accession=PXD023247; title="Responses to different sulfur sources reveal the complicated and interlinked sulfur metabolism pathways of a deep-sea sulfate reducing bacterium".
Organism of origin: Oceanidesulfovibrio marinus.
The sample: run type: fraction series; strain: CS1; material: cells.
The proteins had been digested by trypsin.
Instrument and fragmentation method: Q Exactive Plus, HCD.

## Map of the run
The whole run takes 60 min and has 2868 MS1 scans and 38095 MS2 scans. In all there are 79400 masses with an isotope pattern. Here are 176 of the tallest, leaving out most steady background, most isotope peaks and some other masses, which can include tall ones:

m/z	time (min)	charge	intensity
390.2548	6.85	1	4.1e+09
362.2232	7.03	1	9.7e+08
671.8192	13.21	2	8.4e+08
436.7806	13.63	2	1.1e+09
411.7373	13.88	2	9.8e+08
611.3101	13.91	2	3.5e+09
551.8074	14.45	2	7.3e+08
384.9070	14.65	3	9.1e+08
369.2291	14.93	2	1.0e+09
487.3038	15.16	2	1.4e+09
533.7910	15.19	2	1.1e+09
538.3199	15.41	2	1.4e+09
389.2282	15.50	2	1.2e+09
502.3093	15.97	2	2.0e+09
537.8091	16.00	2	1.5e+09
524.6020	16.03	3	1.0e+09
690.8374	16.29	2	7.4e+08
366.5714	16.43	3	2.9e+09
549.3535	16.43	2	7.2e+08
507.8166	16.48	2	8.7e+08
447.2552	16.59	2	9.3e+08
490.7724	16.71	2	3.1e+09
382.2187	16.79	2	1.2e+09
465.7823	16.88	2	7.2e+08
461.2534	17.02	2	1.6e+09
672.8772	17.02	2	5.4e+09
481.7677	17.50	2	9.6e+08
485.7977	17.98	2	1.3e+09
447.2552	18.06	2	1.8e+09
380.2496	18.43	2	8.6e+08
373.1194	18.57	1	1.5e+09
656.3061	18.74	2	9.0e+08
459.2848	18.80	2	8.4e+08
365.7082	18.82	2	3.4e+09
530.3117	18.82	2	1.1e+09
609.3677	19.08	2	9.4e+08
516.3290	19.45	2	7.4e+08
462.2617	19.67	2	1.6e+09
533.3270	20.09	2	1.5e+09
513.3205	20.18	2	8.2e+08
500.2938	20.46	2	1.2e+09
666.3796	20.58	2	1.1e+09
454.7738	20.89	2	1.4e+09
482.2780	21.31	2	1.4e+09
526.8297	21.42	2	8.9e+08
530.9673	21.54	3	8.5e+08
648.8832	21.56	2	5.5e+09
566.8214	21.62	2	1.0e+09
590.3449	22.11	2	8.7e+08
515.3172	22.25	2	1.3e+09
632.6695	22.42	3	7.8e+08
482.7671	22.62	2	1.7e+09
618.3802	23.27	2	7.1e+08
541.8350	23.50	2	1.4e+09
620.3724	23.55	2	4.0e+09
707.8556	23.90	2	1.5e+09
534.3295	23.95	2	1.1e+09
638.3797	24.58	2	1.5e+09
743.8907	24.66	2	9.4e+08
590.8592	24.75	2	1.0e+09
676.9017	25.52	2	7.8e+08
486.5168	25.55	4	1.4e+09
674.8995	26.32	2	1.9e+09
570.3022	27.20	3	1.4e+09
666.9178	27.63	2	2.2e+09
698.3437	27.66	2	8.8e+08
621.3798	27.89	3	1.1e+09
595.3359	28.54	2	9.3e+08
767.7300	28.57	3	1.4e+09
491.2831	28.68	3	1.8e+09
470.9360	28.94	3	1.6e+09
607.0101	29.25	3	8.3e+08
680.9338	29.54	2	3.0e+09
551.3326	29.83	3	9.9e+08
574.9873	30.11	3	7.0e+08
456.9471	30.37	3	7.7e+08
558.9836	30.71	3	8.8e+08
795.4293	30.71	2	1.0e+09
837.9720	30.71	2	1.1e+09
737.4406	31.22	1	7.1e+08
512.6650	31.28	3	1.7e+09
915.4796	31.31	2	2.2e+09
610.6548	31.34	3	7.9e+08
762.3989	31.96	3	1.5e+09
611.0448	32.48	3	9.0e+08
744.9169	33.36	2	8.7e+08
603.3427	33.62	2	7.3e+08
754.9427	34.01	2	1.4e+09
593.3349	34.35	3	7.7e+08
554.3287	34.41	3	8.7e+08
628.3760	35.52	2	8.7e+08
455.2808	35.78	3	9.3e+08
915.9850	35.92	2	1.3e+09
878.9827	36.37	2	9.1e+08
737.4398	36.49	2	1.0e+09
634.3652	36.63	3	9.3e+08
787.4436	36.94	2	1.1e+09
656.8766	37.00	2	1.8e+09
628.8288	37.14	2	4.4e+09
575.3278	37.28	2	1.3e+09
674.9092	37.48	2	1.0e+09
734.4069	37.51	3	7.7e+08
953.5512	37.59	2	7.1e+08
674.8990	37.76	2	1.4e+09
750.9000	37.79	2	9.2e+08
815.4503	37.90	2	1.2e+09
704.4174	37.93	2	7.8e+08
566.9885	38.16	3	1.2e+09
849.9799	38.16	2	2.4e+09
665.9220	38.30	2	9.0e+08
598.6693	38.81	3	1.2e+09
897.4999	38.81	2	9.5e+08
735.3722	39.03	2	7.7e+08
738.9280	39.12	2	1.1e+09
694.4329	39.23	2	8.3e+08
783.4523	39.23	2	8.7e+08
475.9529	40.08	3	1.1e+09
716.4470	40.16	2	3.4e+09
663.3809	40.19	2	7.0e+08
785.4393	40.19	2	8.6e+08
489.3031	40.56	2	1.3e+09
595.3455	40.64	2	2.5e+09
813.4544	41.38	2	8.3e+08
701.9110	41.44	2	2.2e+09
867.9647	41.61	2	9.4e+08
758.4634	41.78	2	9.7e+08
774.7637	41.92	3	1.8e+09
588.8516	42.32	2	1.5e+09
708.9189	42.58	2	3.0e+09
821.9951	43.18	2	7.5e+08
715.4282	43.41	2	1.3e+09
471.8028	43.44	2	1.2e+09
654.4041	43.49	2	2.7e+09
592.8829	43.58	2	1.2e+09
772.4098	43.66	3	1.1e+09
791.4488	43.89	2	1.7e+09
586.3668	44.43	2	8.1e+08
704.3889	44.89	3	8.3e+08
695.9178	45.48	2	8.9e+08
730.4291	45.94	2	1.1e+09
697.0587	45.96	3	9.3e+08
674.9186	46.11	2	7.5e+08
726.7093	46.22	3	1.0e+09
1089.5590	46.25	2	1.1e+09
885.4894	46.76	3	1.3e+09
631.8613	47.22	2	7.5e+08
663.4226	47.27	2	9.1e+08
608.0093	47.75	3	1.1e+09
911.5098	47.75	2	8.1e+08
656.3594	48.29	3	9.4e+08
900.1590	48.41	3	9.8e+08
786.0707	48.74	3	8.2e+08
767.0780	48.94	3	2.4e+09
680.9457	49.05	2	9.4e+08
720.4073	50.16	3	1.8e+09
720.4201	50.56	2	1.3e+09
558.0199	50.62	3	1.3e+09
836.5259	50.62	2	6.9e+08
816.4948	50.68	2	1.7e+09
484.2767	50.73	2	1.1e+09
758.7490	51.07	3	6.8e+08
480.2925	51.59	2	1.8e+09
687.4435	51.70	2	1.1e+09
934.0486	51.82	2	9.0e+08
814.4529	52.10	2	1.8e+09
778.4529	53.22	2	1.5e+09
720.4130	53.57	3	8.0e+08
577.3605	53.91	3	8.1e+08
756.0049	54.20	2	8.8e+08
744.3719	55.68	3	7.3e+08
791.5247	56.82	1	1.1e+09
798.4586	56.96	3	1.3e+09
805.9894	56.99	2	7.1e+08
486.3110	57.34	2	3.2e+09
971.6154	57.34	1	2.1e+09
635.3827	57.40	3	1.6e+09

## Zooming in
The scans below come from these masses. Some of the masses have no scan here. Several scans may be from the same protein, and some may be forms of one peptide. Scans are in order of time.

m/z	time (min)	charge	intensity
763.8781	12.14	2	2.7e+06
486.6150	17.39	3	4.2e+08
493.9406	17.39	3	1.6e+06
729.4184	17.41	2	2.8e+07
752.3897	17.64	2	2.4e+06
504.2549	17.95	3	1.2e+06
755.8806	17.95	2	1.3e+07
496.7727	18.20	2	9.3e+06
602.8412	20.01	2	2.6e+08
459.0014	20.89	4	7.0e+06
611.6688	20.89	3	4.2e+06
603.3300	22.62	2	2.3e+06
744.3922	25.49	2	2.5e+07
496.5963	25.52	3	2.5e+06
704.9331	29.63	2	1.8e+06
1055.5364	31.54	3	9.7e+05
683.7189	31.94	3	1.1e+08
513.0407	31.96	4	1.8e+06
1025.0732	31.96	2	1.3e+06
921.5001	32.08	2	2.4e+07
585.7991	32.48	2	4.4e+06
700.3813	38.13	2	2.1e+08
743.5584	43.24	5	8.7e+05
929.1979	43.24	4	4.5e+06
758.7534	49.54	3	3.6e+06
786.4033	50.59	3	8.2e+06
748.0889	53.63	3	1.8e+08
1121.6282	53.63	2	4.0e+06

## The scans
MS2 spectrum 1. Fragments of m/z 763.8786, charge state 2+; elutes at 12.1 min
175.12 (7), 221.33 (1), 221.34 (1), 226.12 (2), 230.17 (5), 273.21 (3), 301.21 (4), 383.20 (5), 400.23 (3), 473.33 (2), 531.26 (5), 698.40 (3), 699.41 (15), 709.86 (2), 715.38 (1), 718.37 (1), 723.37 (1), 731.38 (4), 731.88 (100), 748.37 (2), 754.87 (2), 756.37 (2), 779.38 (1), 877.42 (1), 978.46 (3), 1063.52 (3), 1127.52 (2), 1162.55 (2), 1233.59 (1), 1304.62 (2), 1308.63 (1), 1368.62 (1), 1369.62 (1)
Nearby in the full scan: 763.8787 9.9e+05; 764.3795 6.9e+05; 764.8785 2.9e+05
Putative peptide: [TMT6plex]-AM[Oxidation]TTEYANPQR (99%)
Fragment matches: 175.12 y_1, 230.17 intact tag, 273.21 a_1, 301.21 b_1, 383.20 y_3-NH3, 400.23 y_3, 715.38 b_5-CH4SO, 731.88 p-CH4SO(2+), 748.37 y_6, 754.87 p-H2O(2+), 779.38 b_5, 877.42 y_7, 978.46 y_8, 1063.52 b_8-CH4SO, 1127.52 b_8, 1162.55 y_10-CH4SO

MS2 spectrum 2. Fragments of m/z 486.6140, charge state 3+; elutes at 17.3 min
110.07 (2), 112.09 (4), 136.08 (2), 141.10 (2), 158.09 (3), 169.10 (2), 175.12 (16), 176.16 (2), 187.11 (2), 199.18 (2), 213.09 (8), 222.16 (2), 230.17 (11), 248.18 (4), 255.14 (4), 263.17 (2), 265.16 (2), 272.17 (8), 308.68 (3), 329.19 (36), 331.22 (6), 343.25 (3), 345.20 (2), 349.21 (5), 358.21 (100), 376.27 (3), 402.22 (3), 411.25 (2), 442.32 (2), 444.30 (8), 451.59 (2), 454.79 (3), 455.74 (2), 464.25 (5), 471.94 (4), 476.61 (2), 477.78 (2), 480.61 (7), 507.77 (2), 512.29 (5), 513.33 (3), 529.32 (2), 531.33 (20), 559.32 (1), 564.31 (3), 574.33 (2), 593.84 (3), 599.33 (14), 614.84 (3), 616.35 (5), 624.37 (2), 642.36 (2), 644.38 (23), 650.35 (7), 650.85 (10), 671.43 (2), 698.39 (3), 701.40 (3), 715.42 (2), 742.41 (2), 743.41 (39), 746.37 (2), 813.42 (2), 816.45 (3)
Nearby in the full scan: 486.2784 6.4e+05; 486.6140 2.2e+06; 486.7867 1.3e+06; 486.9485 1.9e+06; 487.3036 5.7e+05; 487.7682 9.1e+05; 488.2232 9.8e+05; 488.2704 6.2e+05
Putative peptide: [TMT6plex]-TLSPDVSTRPR (99%)
Fragment matches: 112.09 imm. R-NH3, 158.09 y_1-NH3, 169.10 internal VS-H2O, 175.12 y_1, 187.11 internal VS, 213.09 internal PD, 230.17 intact tag, 255.14 y_2-NH3, 265.16 y_4(2+), 272.17 y_2, 308.68 y_5(2+), 331.22 b_1, 349.21 y_6-H2O(2+), 358.21 y_6(2+), 411.25 y_3-NH3, 444.30 b_2, 455.74 y_8-NH3(2+), 464.25 y_8(2+), 480.61 p-H2O(3+), 507.77 y_9(2+), 512.29 y_4-NH3, 513.33 b_3-H2O, 529.32 y_4, 531.33 b_3, 564.31 y_10(2+), 593.84 b_9(2+), 599.33 y_5-NH3, 616.35 y_5, 642.36 b_10(2+), 698.39 y_6-NH3, 715.42 y_6, 743.41 b_5, 813.42 y_7-NH3

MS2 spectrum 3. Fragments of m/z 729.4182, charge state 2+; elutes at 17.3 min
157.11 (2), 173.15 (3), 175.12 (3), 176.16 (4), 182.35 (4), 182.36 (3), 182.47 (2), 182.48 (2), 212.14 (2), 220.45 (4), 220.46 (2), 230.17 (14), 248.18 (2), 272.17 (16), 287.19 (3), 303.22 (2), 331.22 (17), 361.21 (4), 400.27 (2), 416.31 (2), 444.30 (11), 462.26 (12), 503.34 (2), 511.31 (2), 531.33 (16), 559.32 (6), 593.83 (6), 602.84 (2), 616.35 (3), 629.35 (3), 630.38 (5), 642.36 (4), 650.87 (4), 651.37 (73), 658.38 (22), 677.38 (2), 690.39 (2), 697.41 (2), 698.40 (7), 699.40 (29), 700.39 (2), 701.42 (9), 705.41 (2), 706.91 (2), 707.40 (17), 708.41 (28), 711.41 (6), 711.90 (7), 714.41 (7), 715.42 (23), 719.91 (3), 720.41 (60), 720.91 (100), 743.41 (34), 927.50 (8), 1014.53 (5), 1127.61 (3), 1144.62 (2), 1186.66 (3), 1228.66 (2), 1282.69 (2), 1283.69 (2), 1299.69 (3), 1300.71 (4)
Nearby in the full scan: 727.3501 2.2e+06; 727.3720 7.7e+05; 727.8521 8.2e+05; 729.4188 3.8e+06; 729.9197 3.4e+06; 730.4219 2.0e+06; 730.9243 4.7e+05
The same neutral mass as scan 2, in a different charge state and at about the same time. Shared peaks include scan 2's b_3, b_5, b_9(2+), b_10(2+), y_1, y_2, y_5 and y_6.
Putative peptide: [TMT6plex]-TLSPDVSTRPR (99%)
Fragment matches: 157.11 y_1-H2O, 175.12 y_1, 230.17 intact tag, 272.17 y_2, 303.22 a_1, 331.22 b_1, 416.31 a_2, 444.30 b_2, 503.34 a_3, 511.31 y_4-H2O, 531.33 b_3, 593.83 b_9(2+), 616.35 y_5, 642.36 b_10(2+), 697.41 y_6-H2O, 698.40 y_6-NH3, 715.42 y_6, 720.41 p-H2O(2+), 720.91 p-NH3(2+), 743.41 b_5, 927.50 y_8, 1014.53 y_9, 1127.61 y_10, 1186.66 b_9

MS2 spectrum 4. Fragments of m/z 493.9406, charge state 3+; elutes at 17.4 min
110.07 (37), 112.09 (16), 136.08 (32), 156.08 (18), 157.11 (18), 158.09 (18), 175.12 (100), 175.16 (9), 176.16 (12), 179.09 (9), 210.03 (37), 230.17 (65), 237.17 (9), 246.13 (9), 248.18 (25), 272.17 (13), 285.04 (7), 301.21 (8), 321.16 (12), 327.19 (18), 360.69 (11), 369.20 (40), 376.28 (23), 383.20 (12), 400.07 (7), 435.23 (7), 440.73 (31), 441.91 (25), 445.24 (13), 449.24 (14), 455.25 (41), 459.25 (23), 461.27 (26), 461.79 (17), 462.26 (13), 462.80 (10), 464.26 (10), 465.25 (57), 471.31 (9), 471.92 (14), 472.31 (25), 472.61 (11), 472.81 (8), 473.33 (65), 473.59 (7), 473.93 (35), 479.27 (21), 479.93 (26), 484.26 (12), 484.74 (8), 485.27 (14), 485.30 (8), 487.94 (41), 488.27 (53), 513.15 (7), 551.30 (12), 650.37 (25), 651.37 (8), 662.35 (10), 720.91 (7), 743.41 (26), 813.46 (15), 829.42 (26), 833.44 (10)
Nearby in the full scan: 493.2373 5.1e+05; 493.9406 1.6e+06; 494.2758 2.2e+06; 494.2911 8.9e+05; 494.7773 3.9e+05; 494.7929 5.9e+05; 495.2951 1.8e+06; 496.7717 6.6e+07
Putative peptide: unidentified

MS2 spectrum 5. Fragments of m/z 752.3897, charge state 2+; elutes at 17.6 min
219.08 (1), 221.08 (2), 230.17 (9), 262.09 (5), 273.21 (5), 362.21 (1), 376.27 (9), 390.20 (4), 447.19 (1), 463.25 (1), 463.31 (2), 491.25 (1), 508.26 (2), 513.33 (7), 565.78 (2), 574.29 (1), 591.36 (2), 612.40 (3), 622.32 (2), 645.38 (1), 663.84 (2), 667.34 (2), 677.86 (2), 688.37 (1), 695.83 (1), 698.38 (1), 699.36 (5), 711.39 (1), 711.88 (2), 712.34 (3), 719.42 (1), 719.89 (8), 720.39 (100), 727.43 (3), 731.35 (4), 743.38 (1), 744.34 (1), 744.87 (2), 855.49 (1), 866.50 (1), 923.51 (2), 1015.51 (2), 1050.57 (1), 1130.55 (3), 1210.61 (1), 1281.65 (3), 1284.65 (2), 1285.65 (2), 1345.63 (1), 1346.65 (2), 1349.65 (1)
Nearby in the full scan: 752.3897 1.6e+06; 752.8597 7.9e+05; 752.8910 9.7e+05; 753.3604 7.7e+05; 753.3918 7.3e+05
Putative peptide: [TMT6plex]-C[Carbamidomethyl]TM[Oxidation]FQQSK[TMT6plex] (90%)
Fragment matches: 230.17 intact tag, 362.21 a_1, 376.27 y_1, 390.20 b_1, 463.25 a_2, 463.31 y_2, 491.25 b_2, 574.29 b_3-CH4SO, 591.36 y_3, 719.42 y_4, 720.39 p-CH4SO(2+), 743.38 p-H2O(2+), 1050.57 y_7-CH4SO

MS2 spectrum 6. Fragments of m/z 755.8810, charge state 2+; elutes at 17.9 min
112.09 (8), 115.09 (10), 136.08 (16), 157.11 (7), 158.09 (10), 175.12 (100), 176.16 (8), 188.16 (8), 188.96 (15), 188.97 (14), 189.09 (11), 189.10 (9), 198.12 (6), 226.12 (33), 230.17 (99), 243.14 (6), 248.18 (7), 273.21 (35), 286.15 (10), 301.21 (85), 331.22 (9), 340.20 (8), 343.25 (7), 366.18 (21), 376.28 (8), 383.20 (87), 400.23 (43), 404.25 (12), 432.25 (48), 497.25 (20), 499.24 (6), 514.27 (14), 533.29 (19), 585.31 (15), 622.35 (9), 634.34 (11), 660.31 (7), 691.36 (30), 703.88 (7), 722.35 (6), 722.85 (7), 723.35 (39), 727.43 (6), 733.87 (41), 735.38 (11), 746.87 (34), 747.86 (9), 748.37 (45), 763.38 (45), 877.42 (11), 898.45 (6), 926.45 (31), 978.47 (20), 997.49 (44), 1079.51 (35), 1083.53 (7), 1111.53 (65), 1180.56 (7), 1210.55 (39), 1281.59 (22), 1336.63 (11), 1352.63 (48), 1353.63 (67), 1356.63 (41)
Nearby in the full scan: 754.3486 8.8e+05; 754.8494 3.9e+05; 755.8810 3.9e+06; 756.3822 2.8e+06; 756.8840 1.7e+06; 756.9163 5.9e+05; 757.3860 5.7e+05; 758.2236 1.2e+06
Relative to scan 1, this peptide measures about 16.00 Da lighter. The peaks in common include that scan's b_1, y_1, y_3, y_6, y_7 and y_8. Shifted by that mass: that scan's b_5 to 763.38, b_8 to 1111.53.
Putative peptide: [TMT6plex]-AMTTEYANPQR (99%)
Fragment matches: 112.09 imm. R-NH3, 136.08 imm. Y, 157.11 y_1-H2O, 158.09 y_1-NH3, 175.12 y_1, 198.12 internal PQ-CO, 226.12 internal PQ, 230.17 intact tag, 273.21 a_1, 286.15 y_2-NH3, 301.21 b_1, 366.18 y_6-NH3(2+), 383.20 y_3-NH3, 400.23 y_3, 404.25 a_2, 432.25 b_2, 497.25 y_4-NH3, 514.27 y_4, 533.29 b_3, 585.31 y_5, 634.34 b_4, 746.87 p-H2O(2+), 748.37 y_6, 763.38 b_5, 877.42 y_7, 898.45 a_6, 926.45 b_6, 978.47 y_8, 997.49 b_7, 1079.51 y_9, 1083.53 a_8, 1111.53 b_8, 1210.55 y_10, 1336.63 b_10

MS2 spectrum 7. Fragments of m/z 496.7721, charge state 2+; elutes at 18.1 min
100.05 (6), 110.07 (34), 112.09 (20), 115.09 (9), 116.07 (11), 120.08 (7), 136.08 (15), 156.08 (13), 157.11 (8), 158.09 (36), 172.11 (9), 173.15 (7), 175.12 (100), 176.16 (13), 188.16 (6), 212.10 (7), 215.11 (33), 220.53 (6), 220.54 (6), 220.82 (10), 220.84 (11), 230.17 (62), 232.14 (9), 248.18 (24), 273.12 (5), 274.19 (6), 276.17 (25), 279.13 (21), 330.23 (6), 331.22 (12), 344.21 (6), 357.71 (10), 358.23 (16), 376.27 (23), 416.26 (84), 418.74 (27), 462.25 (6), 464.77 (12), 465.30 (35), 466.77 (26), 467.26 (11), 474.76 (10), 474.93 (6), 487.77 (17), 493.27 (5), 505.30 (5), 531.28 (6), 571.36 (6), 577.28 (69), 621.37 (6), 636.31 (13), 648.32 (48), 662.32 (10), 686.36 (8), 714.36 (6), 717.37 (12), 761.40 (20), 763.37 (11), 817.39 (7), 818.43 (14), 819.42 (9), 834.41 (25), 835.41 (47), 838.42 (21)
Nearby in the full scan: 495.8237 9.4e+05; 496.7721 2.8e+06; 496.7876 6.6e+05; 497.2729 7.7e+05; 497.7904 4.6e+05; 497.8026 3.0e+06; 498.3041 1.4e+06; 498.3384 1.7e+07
Putative peptide: [TMT6plex]-TMDAIGR (99%)
Fragment matches: 112.09 imm. R-NH3, 157.11 y_1-H2O, 158.09 y_1-NH3, 175.12 y_1, 215.11 y_2-NH3, 230.17 intact tag, 232.14 y_2, 331.22 b_1, 416.26 y_4, 462.25 b_2, 487.77 p-H2O(2+), 531.28 y_5, 577.28 b_3, 648.32 b_4, 662.32 y_6, 761.40 b_5, 818.43 b_6

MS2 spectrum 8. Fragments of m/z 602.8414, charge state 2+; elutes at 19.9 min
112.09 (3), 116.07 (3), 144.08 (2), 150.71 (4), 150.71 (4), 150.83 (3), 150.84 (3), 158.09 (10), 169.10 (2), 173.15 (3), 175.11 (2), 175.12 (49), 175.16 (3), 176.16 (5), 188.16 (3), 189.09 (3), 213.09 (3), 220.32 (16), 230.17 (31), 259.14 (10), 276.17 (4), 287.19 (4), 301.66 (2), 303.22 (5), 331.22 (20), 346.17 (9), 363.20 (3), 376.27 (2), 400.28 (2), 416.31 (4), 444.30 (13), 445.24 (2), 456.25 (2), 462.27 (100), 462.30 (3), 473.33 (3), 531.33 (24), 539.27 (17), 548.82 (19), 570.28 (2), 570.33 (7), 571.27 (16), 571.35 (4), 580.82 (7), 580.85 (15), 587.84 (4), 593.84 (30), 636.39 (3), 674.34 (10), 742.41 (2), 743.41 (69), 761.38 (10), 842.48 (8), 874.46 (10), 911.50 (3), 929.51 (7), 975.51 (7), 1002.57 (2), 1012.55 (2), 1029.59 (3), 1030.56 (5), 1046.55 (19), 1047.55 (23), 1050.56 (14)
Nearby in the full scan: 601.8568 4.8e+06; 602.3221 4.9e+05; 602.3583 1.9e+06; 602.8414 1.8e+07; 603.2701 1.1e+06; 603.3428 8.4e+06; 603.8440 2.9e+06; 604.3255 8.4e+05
Against scan 2, this peptide measures about 253.15 Da lighter. The peaks in common include that scan's b_1, b_2, b_3, b_5 and y_1. Moved by the same mass: that scan's y_4 to 276.17 (y_2 here), y_5 to 363.20 (y_3 here), y_6 to 462.27 (y_4 here).
Putative peptide: [TMT6plex]-TLSPDVSTR (99%)
Fragment matches: 112.09 imm. R-NH3, 158.09 y_1-NH3, 175.12 y_1, 189.09 internal ST, 213.09 internal PD, 230.17 intact tag, 259.14 y_2-NH3, 276.17 y_2, 303.22 a_1, 331.22 b_1, 346.17 y_3-NH3, 363.20 y_3, 416.31 a_2, 444.30 b_2, 445.24 y_4-NH3, 462.27 y_4, 531.33 b_3, 593.84 p-H2O(2+), 674.34 y_6, 743.41 b_5, 761.38 y_7, 842.48 b_6, 874.46 y_8, 911.50 b_7-H2O, 929.51 b_7, 1002.57 a_8, 1012.55 b_8-H2O, 1030.56 b_8

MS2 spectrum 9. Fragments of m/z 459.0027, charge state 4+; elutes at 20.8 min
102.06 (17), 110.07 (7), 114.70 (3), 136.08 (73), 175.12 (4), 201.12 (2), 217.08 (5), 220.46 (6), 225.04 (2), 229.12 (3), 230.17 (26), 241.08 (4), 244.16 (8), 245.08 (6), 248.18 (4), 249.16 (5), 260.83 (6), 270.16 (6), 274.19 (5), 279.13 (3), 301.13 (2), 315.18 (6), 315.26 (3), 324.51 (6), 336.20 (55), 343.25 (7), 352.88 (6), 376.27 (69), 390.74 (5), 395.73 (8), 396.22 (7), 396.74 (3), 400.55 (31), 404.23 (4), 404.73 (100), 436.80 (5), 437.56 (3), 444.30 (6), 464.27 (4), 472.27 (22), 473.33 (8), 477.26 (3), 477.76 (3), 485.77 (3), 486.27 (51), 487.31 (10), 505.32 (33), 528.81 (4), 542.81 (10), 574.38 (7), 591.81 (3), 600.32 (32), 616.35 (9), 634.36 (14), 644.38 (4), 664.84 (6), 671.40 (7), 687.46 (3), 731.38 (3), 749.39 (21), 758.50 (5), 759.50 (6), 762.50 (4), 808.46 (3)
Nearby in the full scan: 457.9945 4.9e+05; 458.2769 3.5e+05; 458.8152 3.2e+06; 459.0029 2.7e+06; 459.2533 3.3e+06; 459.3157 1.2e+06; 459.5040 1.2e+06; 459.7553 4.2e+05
Putative peptide: [TMT6plex]-RLGDHYLDEEK[TMT6plex] (99%)
Fragment matches: 102.06 imm. E, 110.07 imm. H, 136.08 imm. Y, 201.12 internal LD-CO, 217.08 internal DE-CO, 229.12 internal LD, 230.17 intact tag, 244.16 y_2-H2O(2+), 245.08 internal DE, 270.16 b_5(3+), 301.13 internal HY, 324.51 b_6(3+), 336.20 b_4(2+), 376.27 y_1, 395.73 b_5-H2O(2+), 396.22 b_5-NH3(2+), 400.55 b_8(3+), 404.73 b_5(2+), 477.26 b_6-H2O(2+), 477.76 b_6-NH3(2+), 486.27 b_6(2+), 487.31 y_2-H2O, 505.32 y_2, 542.81 b_7(2+), 591.81 b_8-NH3(2+), 600.32 b_8(2+), 616.35 y_3-H2O, 634.36 y_3, 664.84 b_9(2+), 671.40 b_4, 731.38 y_4-H2O, 749.39 y_4, 808.46 b_5

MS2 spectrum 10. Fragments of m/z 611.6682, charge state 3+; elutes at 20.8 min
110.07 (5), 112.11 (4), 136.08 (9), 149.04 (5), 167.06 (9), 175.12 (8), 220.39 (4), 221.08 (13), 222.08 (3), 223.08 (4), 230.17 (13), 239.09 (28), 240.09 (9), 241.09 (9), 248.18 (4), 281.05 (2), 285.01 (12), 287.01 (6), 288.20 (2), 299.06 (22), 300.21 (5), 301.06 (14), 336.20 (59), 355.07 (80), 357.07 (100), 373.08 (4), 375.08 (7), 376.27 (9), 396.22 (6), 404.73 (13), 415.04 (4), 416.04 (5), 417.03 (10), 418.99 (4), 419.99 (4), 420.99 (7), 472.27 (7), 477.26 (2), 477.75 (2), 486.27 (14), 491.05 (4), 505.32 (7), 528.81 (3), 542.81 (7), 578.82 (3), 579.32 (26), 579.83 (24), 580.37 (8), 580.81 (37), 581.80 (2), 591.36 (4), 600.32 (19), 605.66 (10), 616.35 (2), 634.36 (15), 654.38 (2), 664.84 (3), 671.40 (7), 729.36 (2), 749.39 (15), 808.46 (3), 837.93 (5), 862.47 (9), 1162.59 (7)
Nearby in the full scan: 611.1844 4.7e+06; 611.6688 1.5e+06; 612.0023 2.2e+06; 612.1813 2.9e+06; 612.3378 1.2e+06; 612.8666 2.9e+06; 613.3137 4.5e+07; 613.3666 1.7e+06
The same neutral mass as scan 9, in a different charge state and at about the same time. Recurring here: that scan's b_6(2+), b_7(2+), b_8(2+), b_9(2+), y_1, y_2, y_3 and y_4.
Putative peptide: [TMT6plex]-RLGDHYLDEEK[TMT6plex] (99%)
Fragment matches: 110.07 imm. H, 136.08 imm. Y, 230.17 intact tag, 336.20 b_4(2+), 376.27 y_1, 396.22 b_5-NH3(2+), 404.73 b_5(2+), 477.26 b_6-H2O(2+), 477.75 b_6-NH3(2+), 486.27 b_6(2+), 505.32 y_2, 542.81 b_7(2+), 581.80 y_7(2+), 600.32 b_8(2+), 605.66 p-H2O(3+), 616.35 y_3-H2O, 634.36 y_3, 654.38 b_4-NH3, 664.84 b_9(2+), 671.40 b_4, 729.36 b_10(2+), 749.39 y_4, 808.46 b_5, 862.47 y_5, 1162.59 y_7

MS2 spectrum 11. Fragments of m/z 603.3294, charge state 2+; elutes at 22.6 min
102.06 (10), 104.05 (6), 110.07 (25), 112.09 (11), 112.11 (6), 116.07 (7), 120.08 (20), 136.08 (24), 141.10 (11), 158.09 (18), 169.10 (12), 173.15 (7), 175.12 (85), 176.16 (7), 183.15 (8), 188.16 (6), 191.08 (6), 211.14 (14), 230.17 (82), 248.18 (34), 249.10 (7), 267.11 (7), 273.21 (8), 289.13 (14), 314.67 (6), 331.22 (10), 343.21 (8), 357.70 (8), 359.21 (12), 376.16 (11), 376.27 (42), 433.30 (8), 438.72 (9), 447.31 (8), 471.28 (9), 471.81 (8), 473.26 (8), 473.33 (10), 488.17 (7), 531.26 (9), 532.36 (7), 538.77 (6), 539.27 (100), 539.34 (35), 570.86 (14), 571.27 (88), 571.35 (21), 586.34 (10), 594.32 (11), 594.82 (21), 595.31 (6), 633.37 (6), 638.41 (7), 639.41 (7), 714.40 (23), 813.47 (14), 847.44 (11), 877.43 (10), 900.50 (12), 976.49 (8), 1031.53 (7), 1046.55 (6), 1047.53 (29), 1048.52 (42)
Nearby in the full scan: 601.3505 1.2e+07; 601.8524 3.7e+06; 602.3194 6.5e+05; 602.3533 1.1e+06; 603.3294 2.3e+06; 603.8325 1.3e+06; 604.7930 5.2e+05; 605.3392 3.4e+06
Putative peptide: [TMT6plex]-ENLQVSMR (99%)
Fragment matches: 102.06 imm. E, 104.05 imm. M, 112.09 imm. R-NH3, 158.09 y_1-NH3, 175.12 y_1, 230.17 intact tag, 289.13 y_2-NH3, 331.22 a_1, 359.21 b_1, 376.16 y_3-NH3, 473.26 b_2, 586.34 b_3, 594.32 p-H2O(2+), 594.82 p-NH3(2+), 714.40 b_4, 813.47 b_5, 847.44 y_7, 900.50 b_6, 1031.53 b_7

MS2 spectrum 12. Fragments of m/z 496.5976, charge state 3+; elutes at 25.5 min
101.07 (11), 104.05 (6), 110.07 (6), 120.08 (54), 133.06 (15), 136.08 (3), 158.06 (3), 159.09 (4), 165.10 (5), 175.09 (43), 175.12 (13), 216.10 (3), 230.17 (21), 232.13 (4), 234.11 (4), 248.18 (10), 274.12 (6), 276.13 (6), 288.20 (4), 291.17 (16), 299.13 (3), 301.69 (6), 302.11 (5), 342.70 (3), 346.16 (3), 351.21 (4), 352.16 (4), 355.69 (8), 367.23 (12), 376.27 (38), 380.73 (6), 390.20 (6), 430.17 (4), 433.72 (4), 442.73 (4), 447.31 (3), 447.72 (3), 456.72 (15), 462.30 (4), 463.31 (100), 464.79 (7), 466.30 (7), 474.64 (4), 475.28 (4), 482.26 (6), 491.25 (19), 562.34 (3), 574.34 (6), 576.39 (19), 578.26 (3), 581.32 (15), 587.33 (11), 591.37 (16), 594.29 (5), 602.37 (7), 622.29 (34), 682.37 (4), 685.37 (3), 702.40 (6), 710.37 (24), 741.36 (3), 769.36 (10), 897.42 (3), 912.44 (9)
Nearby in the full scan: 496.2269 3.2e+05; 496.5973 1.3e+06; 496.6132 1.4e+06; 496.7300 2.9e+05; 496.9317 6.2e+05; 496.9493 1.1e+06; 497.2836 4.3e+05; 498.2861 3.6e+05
Relative to scan 5, the neutral mass is about 15.99 Da lighter. Shared peaks include that scan's b_1, b_2, y_1, y_2 and y_3.
Putative peptide: [TMT6plex]-C[Carbamidomethyl]TMFQQSK[TMT6plex] (99%)
Fragment matches: 101.07 imm. Q, 104.05 imm. M, 120.08 imm. F, 216.10 internal QS, 230.17 intact tag, 276.13 internal FQ, 351.21 y_4-H2O(2+), 376.27 y_1, 390.20 b_1, 463.31 y_2, 491.25 b_2, 574.34 y_3-NH3, 591.37 y_3, 594.29 a_3, 622.29 b_3, 702.40 y_4-NH3, 741.36 a_4, 769.36 b_4, 897.42 b_5

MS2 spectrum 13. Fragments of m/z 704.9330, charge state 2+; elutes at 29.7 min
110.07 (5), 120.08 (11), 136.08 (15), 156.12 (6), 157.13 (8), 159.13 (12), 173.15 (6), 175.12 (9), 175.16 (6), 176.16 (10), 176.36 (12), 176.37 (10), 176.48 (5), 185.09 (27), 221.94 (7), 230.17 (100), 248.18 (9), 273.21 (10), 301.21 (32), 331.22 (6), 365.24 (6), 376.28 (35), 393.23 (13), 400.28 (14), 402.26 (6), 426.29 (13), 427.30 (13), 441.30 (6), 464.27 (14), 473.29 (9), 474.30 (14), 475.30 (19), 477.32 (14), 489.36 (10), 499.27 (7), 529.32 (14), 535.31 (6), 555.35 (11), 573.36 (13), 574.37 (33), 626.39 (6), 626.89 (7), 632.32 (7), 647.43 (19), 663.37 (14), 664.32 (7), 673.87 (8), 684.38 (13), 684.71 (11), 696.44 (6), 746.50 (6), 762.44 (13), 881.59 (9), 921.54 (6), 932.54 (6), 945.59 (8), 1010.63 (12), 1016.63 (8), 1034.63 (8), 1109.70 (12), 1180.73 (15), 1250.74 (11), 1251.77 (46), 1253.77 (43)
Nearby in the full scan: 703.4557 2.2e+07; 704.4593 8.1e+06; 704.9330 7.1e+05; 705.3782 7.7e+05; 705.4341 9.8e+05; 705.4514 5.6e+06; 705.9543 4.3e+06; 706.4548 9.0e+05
Putative peptide: [TMT6plex]-YAAQVGITK[TMT6plex] (99%)
Fragment matches: 136.08 imm. Y, 230.17 intact tag, 365.24 a_1, 376.28 y_1, 393.23 b_1, 464.27 b_2, 477.32 y_2, 535.31 b_3, 647.43 y_4, 663.37 b_4, 746.50 y_5, 762.44 b_5, 932.54 b_7, 945.59 y_7, 1016.63 y_8

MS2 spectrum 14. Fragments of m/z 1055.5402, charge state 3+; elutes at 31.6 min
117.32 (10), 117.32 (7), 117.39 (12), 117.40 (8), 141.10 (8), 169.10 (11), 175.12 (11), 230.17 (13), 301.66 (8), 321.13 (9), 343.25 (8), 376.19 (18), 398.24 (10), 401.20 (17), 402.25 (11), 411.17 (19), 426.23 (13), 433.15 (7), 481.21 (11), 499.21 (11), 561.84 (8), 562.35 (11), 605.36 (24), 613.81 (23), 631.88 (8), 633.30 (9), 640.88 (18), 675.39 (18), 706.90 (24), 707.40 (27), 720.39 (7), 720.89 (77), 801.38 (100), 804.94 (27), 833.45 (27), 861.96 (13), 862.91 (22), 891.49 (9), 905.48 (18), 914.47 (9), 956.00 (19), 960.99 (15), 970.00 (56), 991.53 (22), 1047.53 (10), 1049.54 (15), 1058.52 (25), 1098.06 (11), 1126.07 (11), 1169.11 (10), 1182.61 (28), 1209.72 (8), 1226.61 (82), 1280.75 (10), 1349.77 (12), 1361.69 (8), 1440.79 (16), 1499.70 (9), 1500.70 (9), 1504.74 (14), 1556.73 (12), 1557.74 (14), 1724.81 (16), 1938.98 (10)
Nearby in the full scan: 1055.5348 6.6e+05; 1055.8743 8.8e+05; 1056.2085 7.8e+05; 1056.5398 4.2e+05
Putative peptide: [TMT6plex]-LGRPEGLAVSAC[Carbamidomethyl]PAGGSEPASGLPAQESNR (99%)
Fragment matches: 141.10 internal PA-CO, 169.10 internal PA, 175.12 y_1, 230.17 intact tag, 343.25 b_1, 376.19 y_3, 401.20 y_7(2+), 426.23 internal PASGL, 499.21 internal PAGGSE, 561.84 b_9(2+), 605.36 b_10(2+), 613.81 y_12(2+), 631.88 b_11-H2O(2+), 633.30 y_5, 640.88 b_11(2+), 720.89 b_12(2+), 801.38 y_7, 804.94 b_14(2+), 833.45 b_15(2+), 861.96 b_16(2+), 862.91 y_18(2+), 905.48 b_17(2+), 914.47 y_8, 960.99 b_18-H2O(2+), 970.00 b_18(2+), 1049.54 p-H2O(3+), 1058.52 y_10, 1126.07 b_22(2+), 1182.61 b_23(2+), 1209.72 b_10, 1226.61 y_12, 1280.75 b_11, 1440.79 b_12, 1499.70 y_15, 1500.70 y_15 M+1, 1556.73 y_16, 1557.74 y_16 M+1, 1724.81 y_18, 1938.98 b_18

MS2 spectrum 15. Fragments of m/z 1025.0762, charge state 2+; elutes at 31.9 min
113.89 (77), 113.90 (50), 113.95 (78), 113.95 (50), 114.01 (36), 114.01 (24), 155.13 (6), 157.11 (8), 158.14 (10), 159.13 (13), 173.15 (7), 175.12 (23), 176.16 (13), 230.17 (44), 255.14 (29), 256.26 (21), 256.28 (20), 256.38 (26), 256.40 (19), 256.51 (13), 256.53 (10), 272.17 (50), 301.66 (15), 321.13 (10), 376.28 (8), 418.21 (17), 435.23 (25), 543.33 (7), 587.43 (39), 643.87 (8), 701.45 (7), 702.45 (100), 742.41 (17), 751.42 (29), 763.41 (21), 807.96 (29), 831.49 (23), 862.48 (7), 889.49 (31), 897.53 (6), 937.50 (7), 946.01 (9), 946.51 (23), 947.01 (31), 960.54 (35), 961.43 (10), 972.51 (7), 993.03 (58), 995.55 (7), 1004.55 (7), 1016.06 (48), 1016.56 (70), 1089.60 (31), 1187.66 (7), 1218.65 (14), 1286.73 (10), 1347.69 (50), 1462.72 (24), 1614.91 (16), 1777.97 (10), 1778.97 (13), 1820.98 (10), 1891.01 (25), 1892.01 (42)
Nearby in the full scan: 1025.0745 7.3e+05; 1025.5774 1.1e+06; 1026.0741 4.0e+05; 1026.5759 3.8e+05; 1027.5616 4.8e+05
Putative peptide: [TMT6plex]-K[TMT6plex]DEEGGIVSQIYPR (99%)
Fragment matches: 157.11 y_1-H2O, 175.12 y_1, 230.17 intact tag, 255.14 y_2-NH3, 272.17 y_2, 418.21 y_3-NH3, 435.23 y_3, 587.43 b_1, 643.87 b_8(2+), 702.45 b_2, 742.41 b_10-H2O(2+), 751.42 b_10(2+), 763.41 y_6, 807.96 b_11(2+), 831.49 b_3, 862.48 y_7, 889.49 b_12(2+), 960.54 b_4, 1016.06 p-H2O(2+), 1016.56 p-NH3(2+), 1089.60 y_10, 1187.66 b_7, 1218.65 y_11, 1286.73 b_8, 1347.69 y_12, 1462.72 y_13, 1614.91 b_11, 1777.97 b_12, 1778.97 b_12 M+1

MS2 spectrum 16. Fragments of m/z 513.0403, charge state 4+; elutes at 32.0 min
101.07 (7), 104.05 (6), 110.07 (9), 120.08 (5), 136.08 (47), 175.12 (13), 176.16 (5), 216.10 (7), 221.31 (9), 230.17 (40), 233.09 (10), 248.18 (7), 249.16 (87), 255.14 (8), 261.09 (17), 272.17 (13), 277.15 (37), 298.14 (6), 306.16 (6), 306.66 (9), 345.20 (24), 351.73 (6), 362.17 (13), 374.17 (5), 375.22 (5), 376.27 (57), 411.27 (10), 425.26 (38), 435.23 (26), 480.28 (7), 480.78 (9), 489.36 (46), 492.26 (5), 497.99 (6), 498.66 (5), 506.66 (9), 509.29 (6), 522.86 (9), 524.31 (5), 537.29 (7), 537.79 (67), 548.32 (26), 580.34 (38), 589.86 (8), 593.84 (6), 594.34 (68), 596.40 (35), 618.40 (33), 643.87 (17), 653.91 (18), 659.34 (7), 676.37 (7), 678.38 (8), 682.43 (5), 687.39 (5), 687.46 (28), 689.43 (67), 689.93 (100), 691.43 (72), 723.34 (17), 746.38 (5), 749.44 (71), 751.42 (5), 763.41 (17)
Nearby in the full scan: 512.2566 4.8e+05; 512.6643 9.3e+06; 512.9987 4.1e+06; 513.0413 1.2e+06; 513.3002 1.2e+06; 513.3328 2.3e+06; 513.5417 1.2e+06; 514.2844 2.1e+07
Same neutral mass as scan 15, in a different charge state and at about the same time. Shared peaks include scan 15's b_8(2+), b_10(2+), y_1, y_2, y_3 and y_6.
Putative peptide: [TMT6plex]-K[TMT6plex]DEEGGIVSQIYPR (99%)
Fragment matches: 101.07 imm. Q, 136.08 imm. Y, 175.12 y_1, 230.17 intact tag, 255.14 y_2-NH3, 272.17 y_2, 351.73 b_2(2+), 435.23 y_3, 509.29 b_5(2+), 537.79 b_6(2+), 548.32 y_4, 594.34 b_7(2+), 643.87 b_8(2+), 659.34 y_5-NH3, 676.37 y_5, 678.38 b_9-H2O(2+), 687.39 b_9(2+), 746.38 y_6-NH3, 751.42 b_10(2+), 763.41 y_6

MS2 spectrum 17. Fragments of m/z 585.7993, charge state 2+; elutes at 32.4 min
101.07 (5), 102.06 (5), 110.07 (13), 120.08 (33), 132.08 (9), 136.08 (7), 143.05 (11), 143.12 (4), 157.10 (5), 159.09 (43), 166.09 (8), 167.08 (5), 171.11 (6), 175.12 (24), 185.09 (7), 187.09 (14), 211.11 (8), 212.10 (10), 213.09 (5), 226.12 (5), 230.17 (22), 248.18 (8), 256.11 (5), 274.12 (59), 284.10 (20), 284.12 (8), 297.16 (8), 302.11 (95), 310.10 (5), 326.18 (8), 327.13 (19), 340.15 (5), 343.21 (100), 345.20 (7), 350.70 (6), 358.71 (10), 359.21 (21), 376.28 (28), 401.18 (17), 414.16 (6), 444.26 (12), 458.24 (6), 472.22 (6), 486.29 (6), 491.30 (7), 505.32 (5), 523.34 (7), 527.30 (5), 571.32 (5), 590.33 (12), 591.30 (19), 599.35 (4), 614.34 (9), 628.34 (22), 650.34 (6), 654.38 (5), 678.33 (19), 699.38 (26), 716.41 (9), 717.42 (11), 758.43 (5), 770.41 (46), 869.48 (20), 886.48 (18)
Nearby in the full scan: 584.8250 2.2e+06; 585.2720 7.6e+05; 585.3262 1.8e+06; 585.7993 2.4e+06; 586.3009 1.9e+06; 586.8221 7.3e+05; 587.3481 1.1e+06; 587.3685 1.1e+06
Putative peptide: DWVAAGLDPAR (99%)
Fragment matches: 143.12 internal VA-CO, 159.09 imm. W, 171.11 internal VA, 175.12 y_1, 185.09 internal DP-CO, 213.09 internal DP, 274.12 a_2, 284.10 b_2-H2O, 284.12 internal DPA, 302.11 b_2, 326.18 y_3-NH3, 343.21 y_3, 401.18 b_3, 458.24 y_4, 472.22 b_4, 571.32 y_5, 628.34 y_6, 699.38 y_7, 770.41 y_8, 869.48 y_9

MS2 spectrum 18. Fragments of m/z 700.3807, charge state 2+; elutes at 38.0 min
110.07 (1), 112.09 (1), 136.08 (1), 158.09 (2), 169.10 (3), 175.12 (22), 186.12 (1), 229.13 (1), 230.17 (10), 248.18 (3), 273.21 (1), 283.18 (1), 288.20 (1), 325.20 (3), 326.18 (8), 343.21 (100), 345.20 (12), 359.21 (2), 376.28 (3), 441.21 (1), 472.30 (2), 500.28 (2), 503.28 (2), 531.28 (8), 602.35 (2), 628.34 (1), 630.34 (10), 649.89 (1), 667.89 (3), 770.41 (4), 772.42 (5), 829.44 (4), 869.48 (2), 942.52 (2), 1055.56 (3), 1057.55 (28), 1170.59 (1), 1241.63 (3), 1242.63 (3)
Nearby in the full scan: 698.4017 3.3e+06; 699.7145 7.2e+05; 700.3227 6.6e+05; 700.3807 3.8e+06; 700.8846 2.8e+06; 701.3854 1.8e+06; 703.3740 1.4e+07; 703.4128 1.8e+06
Compared with scan 17, this peptide measures about 229.16 Da heavier. Recurring here: that scan's y_1, y_3, y_6, y_8 and y_9. Moved by the same mass: scan 17's b_2 to 531.28, b_3 to 630.34.
Putative peptide: [TMT6plex]-DWVAAGLDPAR (99%)
Fragment matches: 112.09 imm. R-NH3, 158.09 y_1-NH3, 169.10 internal PA, 175.12 y_1, 229.13 y_2-NH3, 230.17 intact tag, 325.20 y_3-H2O, 326.18 y_3-NH3, 343.21 y_3, 345.20 b_1, 441.21 y_4-NH3, 503.28 a_2, 531.28 b_2, 602.35 a_3, 628.34 y_6, 630.34 b_3, 770.41 y_8, 772.42 b_5, 829.44 b_6, 869.48 y_9, 942.52 b_7, 1055.56 y_10, 1057.55 b_8

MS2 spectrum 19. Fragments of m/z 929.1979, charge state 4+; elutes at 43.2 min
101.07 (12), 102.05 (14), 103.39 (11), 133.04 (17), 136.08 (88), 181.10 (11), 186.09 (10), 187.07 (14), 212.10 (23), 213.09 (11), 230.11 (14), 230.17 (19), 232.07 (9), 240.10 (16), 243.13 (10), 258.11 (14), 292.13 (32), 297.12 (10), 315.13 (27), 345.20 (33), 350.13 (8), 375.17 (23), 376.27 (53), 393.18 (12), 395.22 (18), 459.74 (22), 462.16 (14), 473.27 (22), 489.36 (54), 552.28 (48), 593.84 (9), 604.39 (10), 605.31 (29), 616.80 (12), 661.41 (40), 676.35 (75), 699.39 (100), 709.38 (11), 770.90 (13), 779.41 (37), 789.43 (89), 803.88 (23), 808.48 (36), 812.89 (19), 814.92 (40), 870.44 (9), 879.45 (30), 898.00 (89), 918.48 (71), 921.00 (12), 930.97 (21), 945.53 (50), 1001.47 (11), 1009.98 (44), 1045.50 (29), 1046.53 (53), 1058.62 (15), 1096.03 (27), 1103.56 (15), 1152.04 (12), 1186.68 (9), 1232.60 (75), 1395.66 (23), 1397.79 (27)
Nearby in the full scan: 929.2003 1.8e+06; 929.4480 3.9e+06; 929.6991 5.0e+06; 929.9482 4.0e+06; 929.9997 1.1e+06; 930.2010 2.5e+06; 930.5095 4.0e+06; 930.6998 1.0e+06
Putative peptide: [TMT6plex]-DPYALEQGEYQTAC[Carbamidomethyl]TEAC[Carbamidomethyl]PNGAIHFGDLK[TMT6plex] (99%)
Fragment matches: 101.07 imm. Q, 102.05 imm. E, 133.04 imm. C(cam), 136.08 imm. Y, 186.09 internal QG, 187.07 internal GE, 212.10 internal PN, 230.11 internal QT, 230.17 intact tag, 232.07 internal AC[Carbamidomethyl], 240.10 internal EQ-H2O, 243.13 internal LE, 258.11 internal EQ, 292.13 internal YQ, 297.12 internal EQG-H2O, 315.13 internal EQG, 345.20 b_1, 350.13 internal GEY, 375.17 internal YQT-H2O, 376.27 y_1, 393.18 internal YQT, 462.16 internal AC[Carbamidomethyl]TE, 473.27 y_6(2+), 489.36 y_2, 593.84 y_9(2+), 604.39 y_3, 605.31 b_3, 661.41 y_4, 676.35 b_4, 699.39 y_11(2+), 770.90 y_12-NH3(2+), 779.41 y_12(2+), 789.43 b_5, 808.48 y_5, 814.92 y_13(2+), 870.44 y_14-H2O(2+), 879.45 y_14(2+), 918.48 b_6, 945.53 y_6, 1001.47 y_16-NH3(2+), 1009.98 y_16(2+), 1045.50 y_17(2+), 1046.53 b_7, 1058.62 y_7, 1096.03 y_18(2+), 1103.56 b_8, 1186.68 y_9, 1232.60 b_9, 1395.66 b_10

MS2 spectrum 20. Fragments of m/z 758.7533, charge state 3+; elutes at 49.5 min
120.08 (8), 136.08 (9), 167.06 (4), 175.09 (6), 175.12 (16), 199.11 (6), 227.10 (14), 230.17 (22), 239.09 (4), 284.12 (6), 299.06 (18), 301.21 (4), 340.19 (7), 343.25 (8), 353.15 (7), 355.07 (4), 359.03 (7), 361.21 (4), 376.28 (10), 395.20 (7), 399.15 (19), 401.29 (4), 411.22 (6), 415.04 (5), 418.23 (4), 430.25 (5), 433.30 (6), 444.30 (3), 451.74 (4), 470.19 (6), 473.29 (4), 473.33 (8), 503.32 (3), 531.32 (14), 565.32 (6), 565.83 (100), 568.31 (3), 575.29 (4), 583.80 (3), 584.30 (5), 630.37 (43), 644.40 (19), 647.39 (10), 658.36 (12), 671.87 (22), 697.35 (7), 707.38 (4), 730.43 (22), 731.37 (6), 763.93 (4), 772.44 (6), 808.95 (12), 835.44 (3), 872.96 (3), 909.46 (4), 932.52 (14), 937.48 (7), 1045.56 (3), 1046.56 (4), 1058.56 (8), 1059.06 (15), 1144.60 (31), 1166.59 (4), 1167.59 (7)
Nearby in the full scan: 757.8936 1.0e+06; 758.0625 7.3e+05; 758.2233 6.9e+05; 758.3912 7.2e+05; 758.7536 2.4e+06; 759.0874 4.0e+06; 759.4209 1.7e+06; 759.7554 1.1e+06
Putative peptide: [TMT6plex]-AELDK[TMT6plex]DPDAIW[Dioxidation]EILR (90%)
Fragment matches: 175.12 y_1, 230.17 intact tag, 284.12 internal PDA, 301.21 b_1, 399.15 internal DPDA, 401.29 y_3, 430.25 b_2, 565.83 b_6(2+), 630.37 a_4, 658.36 b_4, 671.87 b_8(2+), 707.38 b_9(2+), 731.37 y_5-NH3, 763.93 b_10(2+), 808.95 y_11(2+), 872.96 b_11(2+), 932.52 y_7, 937.48 b_12(2+), 1144.60 y_9

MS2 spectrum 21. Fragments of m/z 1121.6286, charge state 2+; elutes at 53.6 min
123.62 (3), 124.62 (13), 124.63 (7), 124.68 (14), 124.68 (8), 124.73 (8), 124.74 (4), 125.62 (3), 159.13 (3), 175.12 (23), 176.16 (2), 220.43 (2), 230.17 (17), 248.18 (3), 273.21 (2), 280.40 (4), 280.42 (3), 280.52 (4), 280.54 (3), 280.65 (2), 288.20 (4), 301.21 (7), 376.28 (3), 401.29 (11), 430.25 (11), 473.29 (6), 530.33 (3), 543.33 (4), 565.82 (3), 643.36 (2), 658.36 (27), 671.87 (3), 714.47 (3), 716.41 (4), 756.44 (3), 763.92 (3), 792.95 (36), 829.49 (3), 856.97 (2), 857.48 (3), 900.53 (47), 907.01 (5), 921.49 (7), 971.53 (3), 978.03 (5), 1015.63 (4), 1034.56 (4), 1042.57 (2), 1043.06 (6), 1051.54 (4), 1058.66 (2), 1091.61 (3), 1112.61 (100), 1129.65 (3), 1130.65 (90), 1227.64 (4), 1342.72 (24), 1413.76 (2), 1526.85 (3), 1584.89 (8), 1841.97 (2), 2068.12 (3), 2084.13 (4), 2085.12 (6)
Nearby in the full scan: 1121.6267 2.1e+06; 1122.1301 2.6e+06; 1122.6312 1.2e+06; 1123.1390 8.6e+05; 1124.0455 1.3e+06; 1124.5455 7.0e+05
Against scan 20, this peptide measures about 32.00 Da lighter. Recurring here: that scan's b_1, b_2, b_4, b_8(2+), b_10(2+), y_1 and y_3. Shifted by that mass, divided by the ion's charge: scan 20's b_11(2+) to 856.97, b_12(2+) to 921.49, y_7 to 900.53, y_9 to 1112.61, y_11(2+) to 792.95.
Putative peptide: [TMT6plex]-AELDK[TMT6plex]DPDAIWEILR (99%)
Fragment matches: 175.12 y_1, 230.17 intact tag, 273.21 a_1, 288.20 y_2, 301.21 b_1, 401.29 y_3, 430.25 b_2, 473.29 internal DK[TMT6plex], 530.33 y_4, 543.33 b_3, 658.36 b_4, 671.87 b_8(2+), 716.41 y_5, 763.92 b_10(2+), 792.95 y_11(2+), 829.49 y_6, 856.97 b_11(2+), 900.53 y_7, 907.01 y_13(2+), 921.49 b_12(2+), 971.53 y_14(2+), 978.03 b_13(2+), 1015.63 b_5, 1112.61 y_9, 1130.65 b_6, 1227.64 y_10, 1342.72 b_8, 1413.76 b_9, 1526.85 b_10, 1584.89 y_11, 1841.97 b_12, 2068.12 b_14

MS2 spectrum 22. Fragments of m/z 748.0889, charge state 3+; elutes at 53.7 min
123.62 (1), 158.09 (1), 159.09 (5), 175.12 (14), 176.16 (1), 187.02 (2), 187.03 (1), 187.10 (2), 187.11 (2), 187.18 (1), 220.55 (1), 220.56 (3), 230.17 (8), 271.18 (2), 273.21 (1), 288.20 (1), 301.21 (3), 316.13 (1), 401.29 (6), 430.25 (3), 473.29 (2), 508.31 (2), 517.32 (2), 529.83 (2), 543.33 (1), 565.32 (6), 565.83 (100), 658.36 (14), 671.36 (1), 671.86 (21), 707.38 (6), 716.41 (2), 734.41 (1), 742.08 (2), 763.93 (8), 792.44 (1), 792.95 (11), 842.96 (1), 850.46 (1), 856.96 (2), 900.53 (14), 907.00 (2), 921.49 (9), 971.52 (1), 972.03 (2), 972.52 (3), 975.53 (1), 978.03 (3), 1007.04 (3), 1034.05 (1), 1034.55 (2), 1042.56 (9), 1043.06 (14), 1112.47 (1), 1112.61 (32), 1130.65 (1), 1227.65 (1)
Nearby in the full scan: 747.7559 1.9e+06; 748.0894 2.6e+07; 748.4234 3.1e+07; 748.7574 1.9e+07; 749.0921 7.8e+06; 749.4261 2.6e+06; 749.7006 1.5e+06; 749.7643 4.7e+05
Same neutral mass as scan 21, in a different charge state and at about the same time. Shared peaks include scan 21's y_3, y_5, y_7, y_9, y_10, y_11(2+), y_13(2+) and y_14(2+).
Putative peptide: [TMT6plex]-AELDK[TMT6plex]DPDAIWEILR (99%)
Fragment matches: 158.09 y_1-NH3, 159.09 imm. W, 175.12 y_1, 230.17 intact tag, 271.18 y_2-NH3, 273.21 a_1, 288.20 y_2, 301.21 b_1, 316.13 internal WE, 401.29 y_3, 430.25 b_2, 473.29 internal DK[TMT6plex], 508.31 b_5(2+), 543.33 b_3, 565.83 b_6(2+), 658.36 b_4, 671.86 b_8(2+), 707.38 b_9(2+), 716.41 y_5, 742.08 p-H2O(3+), 763.93 b_10(2+), 792.95 y_11(2+), 850.46 y_12(2+), 856.96 b_11(2+), 900.53 y_7, 907.00 y_13(2+), 921.49 b_12(2+), 971.52 y_14(2+), 972.03 y_14(2+) M+1, 972.52 y_14(2+) M+2, 978.03 b_13(2+), 1112.61 y_9, 1130.65 b_6, 1227.65 y_10

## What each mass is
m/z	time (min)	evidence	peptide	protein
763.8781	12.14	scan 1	[TMT6plex]-AM[Oxidation]TTEYANPQR	trpS
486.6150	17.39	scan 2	[TMT6plex]-TLSPDVSTRPR	4Fe-4S dicluster domain-containing protein (A0ABX6NH36)
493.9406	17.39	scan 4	unlabelled	-
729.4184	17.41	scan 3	[TMT6plex]-TLSPDVSTRPR	4Fe-4S dicluster domain-containing protein (A0ABX6NH36)
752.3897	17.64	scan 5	[TMT6plex]-C[Carbamidomethyl]TM[Oxidation]FQQSK[TMT6plex]	trpS
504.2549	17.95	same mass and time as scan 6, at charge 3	[TMT6plex]-AMTTEYANPQR	trpS
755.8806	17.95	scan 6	[TMT6plex]-AMTTEYANPQR	trpS
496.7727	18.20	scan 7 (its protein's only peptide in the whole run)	[TMT6plex]-TMDAIGR	Glycosyltransferase family 2 protein (A0A6P1ZJT0) (rests on one peptide)
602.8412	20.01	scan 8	[TMT6plex]-TLSPDVSTR	4Fe-4S dicluster domain-containing protein (A0ABX6NH36)
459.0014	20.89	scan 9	[TMT6plex]-RLGDHYLDEEK[TMT6plex]	4Fe-4S dicluster domain-containing protein (A0ABX6NH36)
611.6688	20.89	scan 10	[TMT6plex]-RLGDHYLDEEK[TMT6plex]	4Fe-4S dicluster domain-containing protein (A0ABX6NH36)
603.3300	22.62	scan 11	[TMT6plex]-ENLQVSMR	PEP-utilising enzyme mobile domain-containing protein (A0A6P1ZCW1)
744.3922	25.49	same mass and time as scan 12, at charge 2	[TMT6plex]-C[Carbamidomethyl]TMFQQSK[TMT6plex]	trpS
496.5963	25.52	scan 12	[TMT6plex]-C[Carbamidomethyl]TMFQQSK[TMT6plex]	trpS
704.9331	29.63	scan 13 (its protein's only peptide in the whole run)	[TMT6plex]-YAAQVGITK[TMT6plex]	xerD (rests on one peptide)
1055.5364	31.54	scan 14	[TMT6plex]-LGRPEGLAVSAC[Carbamidomethyl]PAGGSEPASGLPAQESNR	PEP-utilising enzyme mobile domain-containing protein (A0A6P1ZCW1)
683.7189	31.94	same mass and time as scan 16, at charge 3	[TMT6plex]-K[TMT6plex]DEEGGIVSQIYPR	4Fe-4S dicluster domain-containing protein (A0ABX6NH36)
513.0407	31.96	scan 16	[TMT6plex]-K[TMT6plex]DEEGGIVSQIYPR	4Fe-4S dicluster domain-containing protein (A0ABX6NH36)
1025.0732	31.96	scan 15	[TMT6plex]-K[TMT6plex]DEEGGIVSQIYPR	4Fe-4S dicluster domain-containing protein (A0ABX6NH36)
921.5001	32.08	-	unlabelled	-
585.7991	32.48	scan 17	DWVAAGLDPAR	trpS
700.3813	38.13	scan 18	[TMT6plex]-DWVAAGLDPAR	trpS
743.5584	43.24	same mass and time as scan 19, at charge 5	[TMT6plex]-DPYALEQGEYQTAC[Carbamidomethyl]TEAC[Carbamidomethyl]PNGAIHFGDLK[TMT6plex]	4Fe-4S dicluster domain-containing protein (A0ABX6NH36)
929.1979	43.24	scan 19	[TMT6plex]-DPYALEQGEYQTAC[Carbamidomethyl]TEAC[Carbamidomethyl]PNGAIHFGDLK[TMT6plex]	4Fe-4S dicluster domain-containing protein (A0ABX6NH36)
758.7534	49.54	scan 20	[TMT6plex]-AELDK[TMT6plex]DPDAIW[Dioxidation]EILR	trpS
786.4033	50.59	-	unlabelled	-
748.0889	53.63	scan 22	[TMT6plex]-AELDK[TMT6plex]DPDAIWEILR	trpS
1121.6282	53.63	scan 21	[TMT6plex]-AELDK[TMT6plex]DPDAIWEILR	trpS

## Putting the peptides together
- Scans 1, 5, 6, 12, 17, 18, 20, 21 and 22: 4 peptides of Tryptophan--tRNA ligase (trpS, A0A6P1ZBC1). These scans cover residues 48-58, 69-87 and 292-306 of its 330 residues.
- Scans 2, 3, 8, 9, 10, 15, 16 and 19: 5 peptides of 4Fe-4S dicluster domain-containing protein (E8L03_08250, A0ABX6NH36). These scans cover residues 94-107, 139-149, 175-203 and 242-252 of its 265 residues.
- Scans 11 and 14: 2 peptides of PEP-utilising enzyme mobile domain-containing protein (DQK91_17810, A0A6P1ZCW1). These scans cover residues 190-219 and 631-638 of its 794 residues.